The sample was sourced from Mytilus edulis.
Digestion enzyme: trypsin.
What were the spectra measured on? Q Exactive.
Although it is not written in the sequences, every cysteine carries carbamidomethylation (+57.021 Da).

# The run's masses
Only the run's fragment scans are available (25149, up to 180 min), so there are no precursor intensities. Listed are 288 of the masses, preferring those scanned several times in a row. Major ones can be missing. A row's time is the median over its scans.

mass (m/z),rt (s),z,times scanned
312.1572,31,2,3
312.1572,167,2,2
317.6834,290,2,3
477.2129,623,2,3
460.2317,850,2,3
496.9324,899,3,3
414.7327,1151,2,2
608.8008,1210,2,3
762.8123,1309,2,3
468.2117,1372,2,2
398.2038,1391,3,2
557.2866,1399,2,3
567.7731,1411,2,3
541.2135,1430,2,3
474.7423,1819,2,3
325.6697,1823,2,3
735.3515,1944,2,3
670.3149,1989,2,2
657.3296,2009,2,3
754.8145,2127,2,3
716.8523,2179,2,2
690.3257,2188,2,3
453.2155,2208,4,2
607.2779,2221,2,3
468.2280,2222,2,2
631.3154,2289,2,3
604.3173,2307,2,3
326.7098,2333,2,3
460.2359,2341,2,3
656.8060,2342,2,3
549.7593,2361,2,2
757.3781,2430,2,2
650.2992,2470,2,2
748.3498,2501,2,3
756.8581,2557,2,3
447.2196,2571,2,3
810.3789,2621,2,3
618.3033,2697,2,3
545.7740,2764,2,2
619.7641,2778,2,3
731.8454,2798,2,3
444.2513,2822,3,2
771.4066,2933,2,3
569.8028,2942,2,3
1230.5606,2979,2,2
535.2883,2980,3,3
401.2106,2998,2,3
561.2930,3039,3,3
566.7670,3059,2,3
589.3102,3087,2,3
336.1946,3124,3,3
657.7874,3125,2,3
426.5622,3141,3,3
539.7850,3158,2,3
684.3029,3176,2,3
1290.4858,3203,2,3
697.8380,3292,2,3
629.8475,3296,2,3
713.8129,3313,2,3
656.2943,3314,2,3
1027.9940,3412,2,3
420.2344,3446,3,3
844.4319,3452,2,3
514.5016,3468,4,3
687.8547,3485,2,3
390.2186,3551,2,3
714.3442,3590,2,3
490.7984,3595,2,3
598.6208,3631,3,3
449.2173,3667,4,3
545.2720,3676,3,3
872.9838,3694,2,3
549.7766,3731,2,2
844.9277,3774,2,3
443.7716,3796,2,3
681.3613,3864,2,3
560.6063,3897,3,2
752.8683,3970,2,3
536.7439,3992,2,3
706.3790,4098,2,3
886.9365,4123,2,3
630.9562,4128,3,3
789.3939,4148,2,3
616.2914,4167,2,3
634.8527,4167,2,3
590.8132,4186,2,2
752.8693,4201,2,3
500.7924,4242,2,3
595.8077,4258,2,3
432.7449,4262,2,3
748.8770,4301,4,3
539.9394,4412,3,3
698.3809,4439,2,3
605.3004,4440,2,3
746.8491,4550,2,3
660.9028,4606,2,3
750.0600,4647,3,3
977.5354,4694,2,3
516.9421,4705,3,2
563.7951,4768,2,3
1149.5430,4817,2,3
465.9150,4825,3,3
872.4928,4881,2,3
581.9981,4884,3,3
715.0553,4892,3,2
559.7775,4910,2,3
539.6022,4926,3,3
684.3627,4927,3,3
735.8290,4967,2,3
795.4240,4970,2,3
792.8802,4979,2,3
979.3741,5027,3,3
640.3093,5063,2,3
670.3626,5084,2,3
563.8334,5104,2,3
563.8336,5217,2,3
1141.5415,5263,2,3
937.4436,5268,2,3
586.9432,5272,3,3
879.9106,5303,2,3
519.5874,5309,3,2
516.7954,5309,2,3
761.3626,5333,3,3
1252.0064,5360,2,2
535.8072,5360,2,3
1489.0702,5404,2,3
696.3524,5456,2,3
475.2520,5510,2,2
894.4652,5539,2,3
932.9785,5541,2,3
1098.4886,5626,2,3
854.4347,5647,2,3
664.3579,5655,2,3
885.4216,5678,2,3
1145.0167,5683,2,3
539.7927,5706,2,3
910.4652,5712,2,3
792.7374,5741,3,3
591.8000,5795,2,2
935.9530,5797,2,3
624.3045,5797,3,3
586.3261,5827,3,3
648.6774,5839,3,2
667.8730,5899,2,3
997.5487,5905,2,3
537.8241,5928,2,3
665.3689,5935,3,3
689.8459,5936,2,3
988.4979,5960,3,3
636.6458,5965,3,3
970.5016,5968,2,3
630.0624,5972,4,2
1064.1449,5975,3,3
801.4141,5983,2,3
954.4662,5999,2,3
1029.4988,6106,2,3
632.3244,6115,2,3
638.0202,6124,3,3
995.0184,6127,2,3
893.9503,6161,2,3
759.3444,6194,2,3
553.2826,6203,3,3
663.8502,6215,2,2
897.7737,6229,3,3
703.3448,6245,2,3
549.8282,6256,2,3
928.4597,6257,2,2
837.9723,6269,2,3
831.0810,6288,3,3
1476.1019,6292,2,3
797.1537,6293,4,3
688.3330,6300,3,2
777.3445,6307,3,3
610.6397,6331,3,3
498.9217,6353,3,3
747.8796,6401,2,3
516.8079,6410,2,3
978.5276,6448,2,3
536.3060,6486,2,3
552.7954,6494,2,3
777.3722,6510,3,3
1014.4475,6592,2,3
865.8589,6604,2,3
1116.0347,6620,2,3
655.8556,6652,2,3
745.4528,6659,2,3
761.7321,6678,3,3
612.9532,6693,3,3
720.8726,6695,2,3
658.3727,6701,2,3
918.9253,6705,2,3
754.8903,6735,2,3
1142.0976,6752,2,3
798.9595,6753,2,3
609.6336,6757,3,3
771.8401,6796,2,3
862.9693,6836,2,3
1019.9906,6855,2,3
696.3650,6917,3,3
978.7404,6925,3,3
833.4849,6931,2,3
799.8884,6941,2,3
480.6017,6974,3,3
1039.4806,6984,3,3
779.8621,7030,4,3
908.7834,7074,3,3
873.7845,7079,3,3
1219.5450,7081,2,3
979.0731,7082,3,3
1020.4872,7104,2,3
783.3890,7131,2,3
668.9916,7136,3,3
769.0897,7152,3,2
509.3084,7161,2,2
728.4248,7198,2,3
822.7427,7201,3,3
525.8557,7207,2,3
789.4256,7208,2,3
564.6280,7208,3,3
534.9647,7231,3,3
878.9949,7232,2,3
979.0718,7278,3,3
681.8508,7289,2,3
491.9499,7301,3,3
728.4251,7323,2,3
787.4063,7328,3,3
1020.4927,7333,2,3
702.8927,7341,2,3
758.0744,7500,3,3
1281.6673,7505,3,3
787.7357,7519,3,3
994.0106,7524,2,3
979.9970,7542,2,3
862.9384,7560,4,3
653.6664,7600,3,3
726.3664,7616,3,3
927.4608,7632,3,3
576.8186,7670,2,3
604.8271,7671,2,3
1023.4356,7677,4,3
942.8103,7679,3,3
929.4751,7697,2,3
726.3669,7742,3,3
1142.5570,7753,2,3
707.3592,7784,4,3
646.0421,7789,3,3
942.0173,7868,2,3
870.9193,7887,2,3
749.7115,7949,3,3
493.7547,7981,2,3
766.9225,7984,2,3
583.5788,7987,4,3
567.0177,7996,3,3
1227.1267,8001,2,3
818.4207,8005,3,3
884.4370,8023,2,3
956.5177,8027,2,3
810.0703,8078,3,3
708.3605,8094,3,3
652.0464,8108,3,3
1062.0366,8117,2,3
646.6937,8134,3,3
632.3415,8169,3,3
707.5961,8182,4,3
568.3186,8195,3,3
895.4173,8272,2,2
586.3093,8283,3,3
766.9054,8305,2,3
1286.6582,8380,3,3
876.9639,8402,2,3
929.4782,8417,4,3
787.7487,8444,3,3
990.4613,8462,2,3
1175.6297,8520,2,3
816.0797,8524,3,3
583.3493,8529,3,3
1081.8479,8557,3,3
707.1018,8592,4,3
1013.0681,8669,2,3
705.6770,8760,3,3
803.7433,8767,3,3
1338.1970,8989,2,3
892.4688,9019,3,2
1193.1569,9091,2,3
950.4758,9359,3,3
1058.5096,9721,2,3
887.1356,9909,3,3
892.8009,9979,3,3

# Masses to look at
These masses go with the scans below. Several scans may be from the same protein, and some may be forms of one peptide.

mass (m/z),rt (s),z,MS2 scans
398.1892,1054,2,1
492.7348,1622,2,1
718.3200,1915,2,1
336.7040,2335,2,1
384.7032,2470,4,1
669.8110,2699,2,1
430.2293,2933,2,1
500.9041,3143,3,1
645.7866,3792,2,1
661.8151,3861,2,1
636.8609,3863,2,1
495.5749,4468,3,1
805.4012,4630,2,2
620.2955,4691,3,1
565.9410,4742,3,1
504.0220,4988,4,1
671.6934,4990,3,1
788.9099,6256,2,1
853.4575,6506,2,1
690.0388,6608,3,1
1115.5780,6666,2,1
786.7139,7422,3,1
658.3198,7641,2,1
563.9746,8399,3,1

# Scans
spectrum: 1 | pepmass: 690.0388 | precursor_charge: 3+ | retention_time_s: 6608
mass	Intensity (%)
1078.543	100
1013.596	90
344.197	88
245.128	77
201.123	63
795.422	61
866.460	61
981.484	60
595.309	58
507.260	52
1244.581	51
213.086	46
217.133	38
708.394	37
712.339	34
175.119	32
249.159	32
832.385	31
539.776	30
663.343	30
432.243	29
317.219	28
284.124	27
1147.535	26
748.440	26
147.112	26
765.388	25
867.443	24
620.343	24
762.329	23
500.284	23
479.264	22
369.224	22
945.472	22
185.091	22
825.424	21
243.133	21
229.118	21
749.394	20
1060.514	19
Peak annotations: 147.112 (y1); 284.124 (int PDA); 317.219 (y3); 344.197 (int PFV); 432.243 (y4); 507.260 (int PFVY); 539.776 (y10 2+); 595.309 (y5); 620.343 (int PFVYI); 708.394 (y6); 748.440 (b6); 795.422 (y7); 866.460 (y8); 867.443 (b15-H2O 2+); 981.484 (y9); 1078.543 (y10)
What it could be:
* IKPFVYIEPDASLYDAVK - 99%

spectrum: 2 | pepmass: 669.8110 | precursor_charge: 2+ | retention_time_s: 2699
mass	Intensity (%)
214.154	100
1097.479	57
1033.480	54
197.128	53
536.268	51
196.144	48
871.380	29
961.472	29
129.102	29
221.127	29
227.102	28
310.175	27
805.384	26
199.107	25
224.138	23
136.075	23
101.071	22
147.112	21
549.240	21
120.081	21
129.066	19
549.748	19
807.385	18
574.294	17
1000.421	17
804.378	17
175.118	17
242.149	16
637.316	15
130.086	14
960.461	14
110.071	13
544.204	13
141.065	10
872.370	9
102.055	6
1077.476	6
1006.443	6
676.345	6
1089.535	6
Peak annotations: 101.071 (a1); 102.055 (immonium E); 129.102 (y1-H2O); 130.086 (y1-NH3); 136.075 (immonium Y); 147.112 (y1); 199.107 (int TP); 214.154 (a2); 224.138 (b2-H2O); 227.102 (int PE); 242.149 (b2); 310.175 (y2); 536.268 (y4); 549.240 (y9 2+); 637.316 (y5); 807.385 (y7-CH4SO); 871.380 (y7); 1000.421 (y8); 1033.480 (y9-CH4SO); 1097.479 (y9)
What it could be:
* QLPESM(ox)TPEYK - 90%

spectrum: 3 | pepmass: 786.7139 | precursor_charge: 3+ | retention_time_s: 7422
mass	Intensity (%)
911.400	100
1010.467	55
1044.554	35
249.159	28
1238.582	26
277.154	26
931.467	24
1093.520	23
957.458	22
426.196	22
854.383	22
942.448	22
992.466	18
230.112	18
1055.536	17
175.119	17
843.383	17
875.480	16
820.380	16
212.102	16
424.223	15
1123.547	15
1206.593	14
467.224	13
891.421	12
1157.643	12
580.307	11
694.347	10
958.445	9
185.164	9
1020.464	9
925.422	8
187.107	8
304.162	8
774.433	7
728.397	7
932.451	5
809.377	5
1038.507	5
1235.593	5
Peak annotations: nothing assigned
What it could be: no reliable match

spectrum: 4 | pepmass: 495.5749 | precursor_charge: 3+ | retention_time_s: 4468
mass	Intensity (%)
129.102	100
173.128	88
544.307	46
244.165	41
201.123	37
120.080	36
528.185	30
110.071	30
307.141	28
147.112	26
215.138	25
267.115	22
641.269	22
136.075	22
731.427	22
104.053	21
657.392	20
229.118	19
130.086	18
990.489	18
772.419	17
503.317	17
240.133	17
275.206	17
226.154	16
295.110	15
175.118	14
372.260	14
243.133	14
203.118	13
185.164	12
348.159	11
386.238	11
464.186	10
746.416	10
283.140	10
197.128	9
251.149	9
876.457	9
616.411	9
Peak annotations: 104.053 (immonium M); 120.080 (immonium F); 129.102 (y1-H2O); 130.086 (y1-NH3); 147.112 (y1); 173.128 (a2); 201.123 (b2); 226.154 (y2-H2O); 229.118 (int DL); 244.165 (y2); 267.115 (int M(ox)F-CO); 295.110 (int M(ox)F); 348.159 (b3); 372.260 (y3); 544.307 (y5); 657.392 (y6); 772.419 (y7); 990.489 (y9)
What it could be:
* TVM(ox)FSMDLGDKPK - 98%

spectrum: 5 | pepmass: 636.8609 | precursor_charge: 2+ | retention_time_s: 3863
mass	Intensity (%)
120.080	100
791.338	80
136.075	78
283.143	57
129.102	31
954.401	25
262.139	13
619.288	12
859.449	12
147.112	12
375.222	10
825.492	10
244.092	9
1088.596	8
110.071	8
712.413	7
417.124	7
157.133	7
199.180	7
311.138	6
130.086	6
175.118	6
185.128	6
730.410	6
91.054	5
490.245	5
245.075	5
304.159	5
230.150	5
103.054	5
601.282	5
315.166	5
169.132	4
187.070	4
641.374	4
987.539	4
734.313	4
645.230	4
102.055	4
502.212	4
Peak annotations: 102.055 (immonium E); 157.133 (a2); 175.118 (y1); 185.128 (b2); 730.410 (y6); 859.449 (y7); 987.539 (y8); 1088.596 (y9)
What it could be:
* AITKEVEDIVR - 90%

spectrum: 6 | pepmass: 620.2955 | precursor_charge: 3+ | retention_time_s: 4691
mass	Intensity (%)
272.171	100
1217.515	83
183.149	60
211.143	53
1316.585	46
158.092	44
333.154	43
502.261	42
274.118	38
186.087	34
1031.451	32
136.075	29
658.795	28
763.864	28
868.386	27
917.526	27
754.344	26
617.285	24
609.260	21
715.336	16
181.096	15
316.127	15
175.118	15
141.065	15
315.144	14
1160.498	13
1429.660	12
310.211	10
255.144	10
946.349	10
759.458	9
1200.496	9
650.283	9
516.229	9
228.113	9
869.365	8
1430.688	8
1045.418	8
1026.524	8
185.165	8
Peak annotations: 136.075 (immonium Y); 158.092 (a2); 175.118 (y1); 183.149 (int PL-CO); 186.087 (b2); 211.143 (int PL); 255.144 (y2-NH3); 272.171 (y2); 310.211 (int PLV); 315.144 (b3-H2O); 316.127 (b3-NH3); 333.154 (b3); 502.261 (y4); 516.229 (y8 2+); 609.260 (y10 2+); 617.285 (y5); 650.283 (y11-NH3 2+); 658.795 (y11 2+); 715.336 (y12 2+); 754.344 (y6); 763.864 (y13 2+); 868.386 (y7); 1031.451 (y8); 1160.498 (y9); 1200.496 (y10-NH3); 1217.515 (y10); 1316.585 (y11); 1429.660 (y12)
What it could be:
* NAFPLVGEYNHDTEPR - 75%

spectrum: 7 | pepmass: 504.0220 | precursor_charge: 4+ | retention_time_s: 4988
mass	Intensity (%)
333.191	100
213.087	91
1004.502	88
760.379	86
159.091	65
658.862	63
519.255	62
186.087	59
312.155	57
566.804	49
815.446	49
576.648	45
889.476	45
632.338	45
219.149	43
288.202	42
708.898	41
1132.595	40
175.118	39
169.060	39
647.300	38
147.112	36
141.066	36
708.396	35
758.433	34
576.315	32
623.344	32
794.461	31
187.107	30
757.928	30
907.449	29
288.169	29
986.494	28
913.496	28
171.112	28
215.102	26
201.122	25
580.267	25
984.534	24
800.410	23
Peak annotations: 147.112 (y1); 159.091 (immonium W); 169.060 (b2-NH3); 171.112 (int VA); 186.087 (b2); 187.107 (int DV-CO); 213.087 (int PD); 215.102 (int DV); 312.155 (int PDV); 333.191 (y2); 519.255 (y4); 566.804 (y9 2+); 576.315 (y15 3+); 576.648 (y15 3+ 13C); 580.267 (b6-H2O); 623.344 (y10 2+); 632.338 (y5); 658.862 (y11 2+); 708.396 (y12 2+); 708.898 (y12 2+ 13C); 757.928 (y13 2+); 758.433 (y13 2+ 13C); 815.446 (y14 2+); 889.476 (y7); 986.494 (y8-H2O); 1004.502 (y8); 1132.595 (y9)
What it could be:
* ANTPDVVALKDKELGEWK - 99%

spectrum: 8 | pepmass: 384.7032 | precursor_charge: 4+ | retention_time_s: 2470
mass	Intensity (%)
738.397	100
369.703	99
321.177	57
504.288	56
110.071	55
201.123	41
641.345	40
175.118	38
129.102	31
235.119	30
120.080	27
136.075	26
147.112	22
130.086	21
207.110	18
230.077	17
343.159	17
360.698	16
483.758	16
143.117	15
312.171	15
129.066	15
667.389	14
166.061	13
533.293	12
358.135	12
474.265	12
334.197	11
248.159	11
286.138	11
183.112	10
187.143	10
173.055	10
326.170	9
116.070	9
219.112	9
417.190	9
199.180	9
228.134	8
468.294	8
Peak annotations: 110.071 (immonium H); 129.066 (b2); 173.055 (int DG); 175.118 (y1); 228.134 (b3); 230.077 (int DGG); 235.119 (int PH); 286.138 (int AVD); 312.171 (y5-H2O 2+); 321.177 (y5 2+); 326.170 (int DIP); 343.159 (b4); 360.698 (y6-H2O 2+); 369.703 (y6 2+); 483.758 (y8 2+); 504.288 (y4); 641.345 (y5); 738.397 (y6)
What it could be:
* GAVDGGLDIPHSNKR - 99%

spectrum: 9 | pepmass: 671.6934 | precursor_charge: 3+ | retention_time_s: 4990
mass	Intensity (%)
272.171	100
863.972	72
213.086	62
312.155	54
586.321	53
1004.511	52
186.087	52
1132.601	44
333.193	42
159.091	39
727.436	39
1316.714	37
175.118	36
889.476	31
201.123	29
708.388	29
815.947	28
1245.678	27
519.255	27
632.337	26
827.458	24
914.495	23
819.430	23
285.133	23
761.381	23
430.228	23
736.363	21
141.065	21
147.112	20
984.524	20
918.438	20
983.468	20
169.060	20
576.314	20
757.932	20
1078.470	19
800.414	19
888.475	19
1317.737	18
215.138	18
Same neutral mass as scan 7, in a different charge state and at about the same time. Recurring here: scan 7's y4, y5, y7, y8, y9, y12 2+, y13 2+ and y15 3+.
Peak annotations: 147.112 (y1); 159.091 (immonium W); 169.060 (b2-NH3); 186.087 (b2); 213.086 (int PD); 312.155 (int PDV); 333.193 (y2); 519.255 (y4); 576.314 (y15 3+); 632.337 (y5); 708.388 (y12 2+); 757.932 (y13 2+); 761.381 (y6); 863.972 (y15 2+); 889.476 (y7); 914.495 (y16 2+); 1004.511 (y8); 1132.601 (y9); 1245.678 (y10); 1316.714 (y11)
What it could be:
* ANTPDVVALKDKELGEWK - 99%

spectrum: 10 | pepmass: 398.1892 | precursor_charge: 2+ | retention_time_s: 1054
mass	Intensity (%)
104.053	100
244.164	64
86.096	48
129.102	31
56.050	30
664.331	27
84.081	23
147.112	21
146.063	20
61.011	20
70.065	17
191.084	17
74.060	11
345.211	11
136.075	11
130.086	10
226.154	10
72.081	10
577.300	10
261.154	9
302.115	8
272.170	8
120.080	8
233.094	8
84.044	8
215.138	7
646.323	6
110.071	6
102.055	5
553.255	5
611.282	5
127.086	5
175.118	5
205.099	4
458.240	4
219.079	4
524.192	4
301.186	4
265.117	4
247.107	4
Peak annotations: 70.065 (immonium P); 74.060 (immonium T); 84.081 (immonium K-NH3); 104.053 (immonium M); 129.102 (y1-H2O); 130.086 (y1-NH3); 147.112 (y1); 191.084 (a2); 205.099 (int TM-CO); 219.079 (b2); 226.154 (y2-H2O); 233.094 (int TM); 244.164 (y2); 302.115 (b3-H2O); 345.211 (y3); 458.240 (y4-H2O); 577.300 (y5); 646.323 (y6-H2O); 664.331 (y6)
What it could be:
* MSTMTPK - 99%

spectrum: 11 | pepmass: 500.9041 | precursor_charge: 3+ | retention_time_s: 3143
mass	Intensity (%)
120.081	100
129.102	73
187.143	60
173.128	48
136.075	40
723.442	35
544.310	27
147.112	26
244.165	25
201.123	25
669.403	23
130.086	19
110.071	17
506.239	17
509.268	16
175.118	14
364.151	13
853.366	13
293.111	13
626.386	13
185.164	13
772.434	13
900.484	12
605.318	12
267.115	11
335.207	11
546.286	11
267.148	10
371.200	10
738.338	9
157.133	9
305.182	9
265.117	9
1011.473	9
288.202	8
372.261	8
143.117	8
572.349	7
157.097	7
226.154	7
Relative to scan 4, the neutral mass is about 15.99 Da heavier. Shared peaks include that scan's b2, y1, y2, y3 and y5.
Peak annotations: 120.081 (immonium F); 129.102 (y1-H2O); 130.086 (y1-NH3); 147.112 (y1); 173.128 (a2); 201.123 (b2); 226.154 (y2-H2O); 244.165 (y2); 372.261 (y3); 544.310 (y5)
What it could be:
* TVM(ox)FSM(ox)DLGDKPK - 90%

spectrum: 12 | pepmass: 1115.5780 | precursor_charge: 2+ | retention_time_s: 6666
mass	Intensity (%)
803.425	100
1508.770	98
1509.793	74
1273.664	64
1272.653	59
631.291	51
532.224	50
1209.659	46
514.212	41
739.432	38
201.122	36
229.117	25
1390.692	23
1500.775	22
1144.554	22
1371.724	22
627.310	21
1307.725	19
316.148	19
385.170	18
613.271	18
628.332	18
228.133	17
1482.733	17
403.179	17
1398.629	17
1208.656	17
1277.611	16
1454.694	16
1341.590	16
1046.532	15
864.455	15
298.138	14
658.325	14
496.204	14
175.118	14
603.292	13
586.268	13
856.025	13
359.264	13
Peak annotations: 201.122 (a2); 228.133 (int VQ); 229.117 (b2); 298.138 (b3-H2O); 316.148 (b3); 359.264 (y3); 385.170 (b4-H2O); 403.179 (b4); 514.212 (b5-H2O); 532.224 (b5); 603.292 (a6); 613.271 (b6-H2O); 631.291 (b6); 739.432 (y7-CH4SO); 803.425 (y7); 1208.656 (y11-CH4SO); 1209.659 (y11-CH4SO 13C); 1272.653 (y11); 1273.664 (y11 13C); 1307.725 (y12-CH4SO); 1371.724 (y12)
What it could be:
* DLSSEVVQVNLNQPM(ox)AEVLK via the M+1 peak - 85%

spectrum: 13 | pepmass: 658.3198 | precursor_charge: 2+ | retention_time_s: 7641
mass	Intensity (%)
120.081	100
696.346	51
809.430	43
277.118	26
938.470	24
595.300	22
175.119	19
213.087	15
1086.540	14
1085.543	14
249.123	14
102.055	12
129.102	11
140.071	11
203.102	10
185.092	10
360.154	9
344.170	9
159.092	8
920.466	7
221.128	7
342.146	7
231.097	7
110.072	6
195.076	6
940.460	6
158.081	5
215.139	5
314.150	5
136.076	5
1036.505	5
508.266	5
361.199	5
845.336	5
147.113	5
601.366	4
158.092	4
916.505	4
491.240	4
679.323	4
Peak annotations: nothing assigned
What it could be: none found

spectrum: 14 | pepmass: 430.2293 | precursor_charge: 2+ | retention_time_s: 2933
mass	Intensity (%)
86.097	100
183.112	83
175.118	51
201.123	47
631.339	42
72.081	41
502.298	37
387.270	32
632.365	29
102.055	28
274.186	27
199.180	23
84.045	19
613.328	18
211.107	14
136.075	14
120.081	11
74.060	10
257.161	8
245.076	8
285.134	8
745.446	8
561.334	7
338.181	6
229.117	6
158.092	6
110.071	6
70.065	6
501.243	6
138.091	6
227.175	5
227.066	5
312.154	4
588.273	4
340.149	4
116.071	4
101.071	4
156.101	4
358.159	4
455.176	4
Peak annotations: 72.081 (immonium V); 84.045 (immonium E-H2O); 86.097 (immonium L/I); 102.055 (a1); 158.092 (y1-NH3); 175.118 (y1); 201.123 (a2); 211.107 (b2-H2O); 227.066 (int ED-H2O); 229.117 (b2); 245.076 (int ED); 257.161 (y2-NH3); 274.186 (y2); 340.149 (b3-H2O); 358.159 (b3); 387.270 (y3); 455.176 (b4-H2O); 502.298 (y4); 613.328 (y5-H2O); 631.339 (y5)
What it could be:
* EVEDIVR - 99%

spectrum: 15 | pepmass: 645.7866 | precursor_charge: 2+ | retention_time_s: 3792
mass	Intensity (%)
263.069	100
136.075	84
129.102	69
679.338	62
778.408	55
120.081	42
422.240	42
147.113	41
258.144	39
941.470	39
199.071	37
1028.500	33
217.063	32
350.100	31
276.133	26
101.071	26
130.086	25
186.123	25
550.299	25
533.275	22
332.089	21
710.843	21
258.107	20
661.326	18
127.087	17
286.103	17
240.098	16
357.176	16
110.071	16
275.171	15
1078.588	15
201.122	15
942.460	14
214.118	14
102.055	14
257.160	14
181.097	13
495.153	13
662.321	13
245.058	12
Peak annotations: 101.071 (immonium Q); 102.055 (immonium E); 120.081 (immonium F); 129.102 (y1-H2O); 130.086 (y1-NH3); 136.075 (immonium Y); 147.113 (y1); 199.071 (b2-CH4SO); 240.098 (int EQ-H2O); 245.058 (b2-H2O); 257.160 (y2-H2O); 258.107 (int EQ); 258.144 (y2-NH3); 263.069 (b2); 275.171 (y2); 276.133 (int QF); 286.103 (b3-CH4SO); 332.089 (b3-H2O); 350.100 (b3); 357.176 (int VEQ); 422.240 (y3); 495.153 (b4-H2O); 533.275 (y4-NH3); 550.299 (y4); 661.326 (y5-H2O); 662.321 (y5-NH3); 679.338 (y5); 778.408 (y6); 941.470 (y7); 1028.500 (y8)
What it could be:
* M(ox)DSYVEQFQK - 99%

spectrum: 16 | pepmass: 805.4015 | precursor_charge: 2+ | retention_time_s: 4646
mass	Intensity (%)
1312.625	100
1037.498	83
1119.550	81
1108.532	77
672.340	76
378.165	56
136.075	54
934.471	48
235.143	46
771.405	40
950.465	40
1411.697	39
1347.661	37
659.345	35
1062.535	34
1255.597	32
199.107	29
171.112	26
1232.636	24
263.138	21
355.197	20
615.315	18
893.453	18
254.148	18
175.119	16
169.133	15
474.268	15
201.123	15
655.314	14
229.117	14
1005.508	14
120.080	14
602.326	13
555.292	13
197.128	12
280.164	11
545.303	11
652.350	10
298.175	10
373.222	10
Peak annotations: 120.080 (immonium F); 169.133 (int PV-CO); 171.112 (a2); 175.119 (y1); 197.128 (int PV); 199.107 (b2); 254.148 (int PVG); 280.164 (b3-H2O); 298.175 (b3); 355.197 (b4); 555.292 (b6-H2O); 602.326 (y6); 659.345 (y7); 893.453 (y9); 950.465 (y10); 1037.498 (y11); 1108.532 (y12); 1255.597 (y13); 1312.625 (y14); 1411.697 (y15)
What it could be:
* TPVGFASGSFGPTTAGR - 99%
Probably mixed in: YVDLGGAYVGPTQNR/2 at m/z 805.40, with 263.138 (b2); 378.165 (b3); 615.315 (y5); 672.340 (y6); 771.405 (y7); 934.471 (y8); 1005.508 (y9); 1062.535 (y10); 1119.550 (y11); 1232.636 (y12); 1347.661 (y13)

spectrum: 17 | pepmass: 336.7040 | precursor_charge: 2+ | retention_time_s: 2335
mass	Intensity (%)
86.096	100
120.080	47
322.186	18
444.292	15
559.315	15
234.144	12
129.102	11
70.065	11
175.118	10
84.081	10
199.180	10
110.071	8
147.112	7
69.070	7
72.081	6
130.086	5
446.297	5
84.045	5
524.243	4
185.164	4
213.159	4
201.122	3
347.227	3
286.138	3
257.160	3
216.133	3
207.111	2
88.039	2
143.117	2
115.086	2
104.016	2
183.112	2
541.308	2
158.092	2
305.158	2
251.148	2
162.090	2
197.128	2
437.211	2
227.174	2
Peak annotations: nothing assigned
What it could be: unassigned

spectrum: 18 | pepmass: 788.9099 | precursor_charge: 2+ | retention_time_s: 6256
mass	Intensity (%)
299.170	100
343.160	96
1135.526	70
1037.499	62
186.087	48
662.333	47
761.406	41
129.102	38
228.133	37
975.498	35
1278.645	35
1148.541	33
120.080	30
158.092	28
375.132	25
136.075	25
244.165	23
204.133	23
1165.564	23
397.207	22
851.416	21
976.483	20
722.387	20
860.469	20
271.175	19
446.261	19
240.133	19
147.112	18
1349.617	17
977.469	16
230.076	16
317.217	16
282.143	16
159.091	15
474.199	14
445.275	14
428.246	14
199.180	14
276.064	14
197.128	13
Peak annotations: 129.102 (y1-H2O); 136.075 (immonium Y); 147.112 (y1); 158.092 (a2); 159.091 (immonium W); 186.087 (b2); 271.175 (a3); 282.143 (b3-NH3); 299.170 (b3); 428.246 (y4-NH3); 445.275 (y4); 722.387 (y6); 851.416 (y7); 1037.499 (y8); 1148.541 (y9-NH3); 1165.564 (y9); 1278.645 (y10)
What it could be:
* NALLQWENYNLAK - 99%
Probably mixed in: LNDVCDVVSEELGK/2 at m/z 788.88, with 204.133 (y2); 228.133 (b2); 317.217 (y3); 343.160 (b3); 446.261 (y4); 662.333 (y6); 761.406 (y7); 860.469 (y8); 975.498 (y9); 1135.526 (y10); 1349.617 (y12)

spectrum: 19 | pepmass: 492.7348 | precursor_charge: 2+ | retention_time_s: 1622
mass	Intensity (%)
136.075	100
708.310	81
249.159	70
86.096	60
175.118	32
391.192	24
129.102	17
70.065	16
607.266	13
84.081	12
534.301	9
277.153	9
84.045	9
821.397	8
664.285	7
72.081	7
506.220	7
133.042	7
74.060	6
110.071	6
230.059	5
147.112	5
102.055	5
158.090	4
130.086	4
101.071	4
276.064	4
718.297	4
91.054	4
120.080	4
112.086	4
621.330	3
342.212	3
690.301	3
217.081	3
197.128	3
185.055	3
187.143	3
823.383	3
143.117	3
Peak annotations: 74.060 (immonium T); 86.096 (immonium L/I); 112.086 (immonium R-NH3); 136.075 (immonium Y); 158.090 (y1-NH3); 175.118 (y1); 217.081 (int TD); 249.159 (a2); 277.153 (b2); 391.192 (y3); 506.220 (y4); 607.266 (y5); 690.301 (y6-H2O); 708.310 (y6); 821.397 (y7)
What it could be:
* YITTDTDR - 99%

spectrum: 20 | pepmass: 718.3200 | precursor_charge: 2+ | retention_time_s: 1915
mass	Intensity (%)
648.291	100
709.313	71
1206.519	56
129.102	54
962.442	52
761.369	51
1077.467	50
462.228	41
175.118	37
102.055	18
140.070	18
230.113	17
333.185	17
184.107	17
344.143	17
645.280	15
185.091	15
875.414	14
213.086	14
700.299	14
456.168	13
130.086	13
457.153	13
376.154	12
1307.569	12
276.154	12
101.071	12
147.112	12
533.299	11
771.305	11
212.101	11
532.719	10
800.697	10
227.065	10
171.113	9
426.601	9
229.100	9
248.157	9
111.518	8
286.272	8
Peak annotations: 101.071 (a1); 102.055 (immonium E); 171.113 (int LG); 175.118 (y1); 212.101 (b2-H2O); 213.086 (b2-NH3); 230.113 (b2); 333.185 (y3); 456.168 (b4-H2O); 457.153 (b4-NH3); 462.228 (y4); 645.280 (y12-H2O 2+); 648.291 (y6); 709.313 (parent-H2O 2+); 761.369 (y7); 771.305 (b7-NH3); 875.414 (y8); 962.442 (y9); 1077.467 (y10); 1206.519 (y11); 1307.569 (y12)
What it could be:
* QTEDSNLGEEASR - 99%

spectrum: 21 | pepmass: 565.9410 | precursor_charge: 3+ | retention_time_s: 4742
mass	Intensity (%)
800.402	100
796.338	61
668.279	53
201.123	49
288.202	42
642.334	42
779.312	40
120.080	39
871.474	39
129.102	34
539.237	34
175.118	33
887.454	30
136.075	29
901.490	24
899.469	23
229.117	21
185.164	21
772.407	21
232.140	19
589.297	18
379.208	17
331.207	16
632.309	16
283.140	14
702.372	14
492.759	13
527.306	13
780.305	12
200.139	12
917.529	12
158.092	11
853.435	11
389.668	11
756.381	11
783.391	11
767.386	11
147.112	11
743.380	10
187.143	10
Peak annotations: 120.080 (immonium F); 158.092 (y1-NH3); 175.118 (y1); 232.140 (y2); 379.208 (y3); 389.668 (y6-H2O 2+); 527.306 (b4); 539.237 (y4); 642.334 (b5); 668.279 (y5); 743.380 (b6); 772.407 (a7); 779.312 (y6-NH3); 796.338 (y6); 800.402 (b7); 871.474 (a8); 899.469 (b8)
What it could be:
* RLWADTGVQECFGR via the M+1 peak - 99%

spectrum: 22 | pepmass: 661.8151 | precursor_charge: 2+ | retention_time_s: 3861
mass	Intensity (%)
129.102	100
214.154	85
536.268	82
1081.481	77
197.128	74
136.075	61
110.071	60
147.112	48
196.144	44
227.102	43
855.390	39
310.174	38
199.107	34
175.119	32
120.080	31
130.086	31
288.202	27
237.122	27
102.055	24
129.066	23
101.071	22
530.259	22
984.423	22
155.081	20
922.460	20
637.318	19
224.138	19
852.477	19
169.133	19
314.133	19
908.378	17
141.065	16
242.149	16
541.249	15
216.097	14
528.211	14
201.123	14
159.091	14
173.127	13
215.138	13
Compared with scan 2, this peptide measures about 15.99 Da lighter. Shared peaks include that scan's b2, y1, y2, y4 and y5. Shifted by that mass, divided by the ion's charge: scan 2's y7 to 855.390, y8 to 984.423, y9 to 1081.481, y9 2+ to 541.249.
Peak annotations: 101.071 (a1); 102.055 (immonium E); 129.102 (y1-H2O); 130.086 (y1-NH3); 136.075 (immonium Y); 147.112 (y1); 199.107 (int TP); 214.154 (a2); 224.138 (b2-H2O); 227.102 (int PE); 242.149 (b2); 310.174 (y2); 314.133 (int PES); 536.268 (y4); 541.249 (y9 2+); 637.318 (y5); 855.390 (y7); 984.423 (y8); 1081.481 (y9)
What it could be:
* QLPESMTPEYK - 99%

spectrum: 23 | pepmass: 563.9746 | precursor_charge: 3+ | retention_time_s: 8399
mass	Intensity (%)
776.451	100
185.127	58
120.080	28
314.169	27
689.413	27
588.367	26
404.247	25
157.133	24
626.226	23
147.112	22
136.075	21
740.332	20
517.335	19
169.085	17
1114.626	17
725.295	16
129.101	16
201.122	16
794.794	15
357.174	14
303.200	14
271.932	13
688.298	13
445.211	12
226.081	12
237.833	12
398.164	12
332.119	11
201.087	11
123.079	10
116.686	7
Peak annotations: 129.101 (y1-H2O); 147.112 (y1); 157.133 (a2); 185.127 (b2); 201.087 (int AE); 201.122 (int LS); 303.200 (y3); 314.169 (b3); 357.174 (int INE); 404.247 (y4); 445.211 (b4); 517.335 (y5); 588.367 (y6); 689.413 (y7); 776.451 (y8)
What it could be:
* LAEMINELSTALTGVK - 99%

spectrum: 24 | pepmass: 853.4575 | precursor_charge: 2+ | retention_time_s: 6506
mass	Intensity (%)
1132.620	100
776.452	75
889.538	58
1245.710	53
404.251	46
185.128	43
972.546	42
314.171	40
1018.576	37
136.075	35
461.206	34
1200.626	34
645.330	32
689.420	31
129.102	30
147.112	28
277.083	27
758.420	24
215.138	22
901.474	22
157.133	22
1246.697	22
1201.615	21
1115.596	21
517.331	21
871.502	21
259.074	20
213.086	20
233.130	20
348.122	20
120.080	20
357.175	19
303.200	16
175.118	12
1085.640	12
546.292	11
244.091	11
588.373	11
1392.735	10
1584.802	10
Compared with scan 23, the neutral mass is about 16.00 Da heavier. Shared peaks include scan 23's b3, y1, y3, y4, y5, y6, y7 and y8. Shifted by that mass: scan 23's b4 to 461.206.
Peak annotations: 129.102 (y1-H2O); 147.112 (y1); 157.133 (a2); 185.128 (b2); 215.138 (int LT); 244.091 (int NE); 259.074 (int EM(ox)-H2O); 277.083 (int EM(ox)); 303.200 (y3); 314.171 (b3); 348.122 (int AEM(ox)); 357.175 (int INE); 404.251 (y4); 461.206 (b4); 517.331 (y5); 588.373 (y6); 689.420 (y7); 776.452 (y8); 889.538 (y9); 1018.576 (y10); 1115.596 (y11-NH3); 1132.620 (y11); 1245.710 (y12); 1392.735 (y13)
What it could be:
* LAEM(ox)INELSTALTGVK - 99%

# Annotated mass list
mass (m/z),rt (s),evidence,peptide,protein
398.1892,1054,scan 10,MSTMTPK,TMED2 (A0A8S3VIF2)
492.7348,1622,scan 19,YITTDTDR,Reticulocalbin-3 (A0A8S3UI40)
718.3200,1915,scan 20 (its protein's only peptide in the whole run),QTEDSNLGEEASR,NRD1 (A0A8S3RQG3) (rests on one peptide)
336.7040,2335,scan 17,not assigned,-
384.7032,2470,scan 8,GAVDGGLDIPHSNKR,RP-L5e (A0A8S3U208)
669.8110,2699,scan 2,QLPESM(ox)TPEYK,Cytochrome c oxidase subunit 4 (A0A8S3RP45)
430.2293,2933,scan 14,EVEDIVR,Uncharacterized protein (A0A8S3QH11)
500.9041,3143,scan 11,TVM(ox)FSM(ox)DLGDKPK,TMED2 (A0A8S3VIF2)
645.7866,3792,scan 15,M(ox)DSYVEQFQK,E4.2.1.2A (A0A8S3SXM3)
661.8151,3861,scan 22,QLPESMTPEYK,Cytochrome c oxidase subunit 4 (A0A8S3RP45)
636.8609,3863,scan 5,AITKEVEDIVR,Uncharacterized protein (A0A8S3QH11)
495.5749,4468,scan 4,TVM(ox)FSMDLGDKPK,TMED2 (A0A8S3VIF2)
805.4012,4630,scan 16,TPVGFASGSFGPTTAGR,a variant or close relative of E4.2.1.2A (A0A8S3SXM3)
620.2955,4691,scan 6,NAFPLVGEYNHDTEPR (uncertain),-
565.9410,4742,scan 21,RLWADTGVQECFGR via the M+1 peak,GNAO (A0A8S3RAD4)
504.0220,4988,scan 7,ANTPDVVALKDKELGEWK,Cytochrome c oxidase subunit 4 (A0A8S3RP45)
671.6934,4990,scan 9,ANTPDVVALKDKELGEWK,Cytochrome c oxidase subunit 4 (A0A8S3RP45)
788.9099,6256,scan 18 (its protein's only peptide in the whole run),NALLQWENYNLAK,G-protein coupled receptors family 1 profile domain-containing protein (A0A8S3Q1W0) (rests on one peptide)
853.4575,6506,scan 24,LAEM(ox)INELSTALTGVK,TMED2 (A0A8S3VIF2)
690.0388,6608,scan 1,IKPFVYIEPDASLYDAVK,PRKAG (A0A8S3Q857)
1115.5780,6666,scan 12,DLSSEVVQVNLNQPM(ox)AEVLK via the M+1 peak,E4.2.1.2A (A0A8S3SXM3)
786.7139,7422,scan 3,not assigned,-
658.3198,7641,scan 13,not assigned,-
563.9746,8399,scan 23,LAEMINELSTALTGVK,TMED2 (A0A8S3VIF2)

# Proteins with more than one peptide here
- Scans 2, 7, 9 and 22: 2 peptides of Cytochrome c oxidase subunit 4 (MEDL_21120, A0A8S3RP45). These scans cover residues 82-99 and 157-167 of its 202 residues.
- Scans 4, 10, 11, 23 and 24: 3 peptides of TMED2 (MEDL_67900, A0A8S3VIF2). These scans cover residues 101-120 and 134-149 of its 205 residues.
- Scans 5 and 14: 2 peptides of Uncharacterized protein (MEDL_9730, A0A8S3QH11). These scans cover residues 165-175 of its 286 residues.
- Scans 12, 15 and 16: 3 peptides of E4.2.1.2A (MEDL_34923, A0A8S3SXM3) or of its close relatives.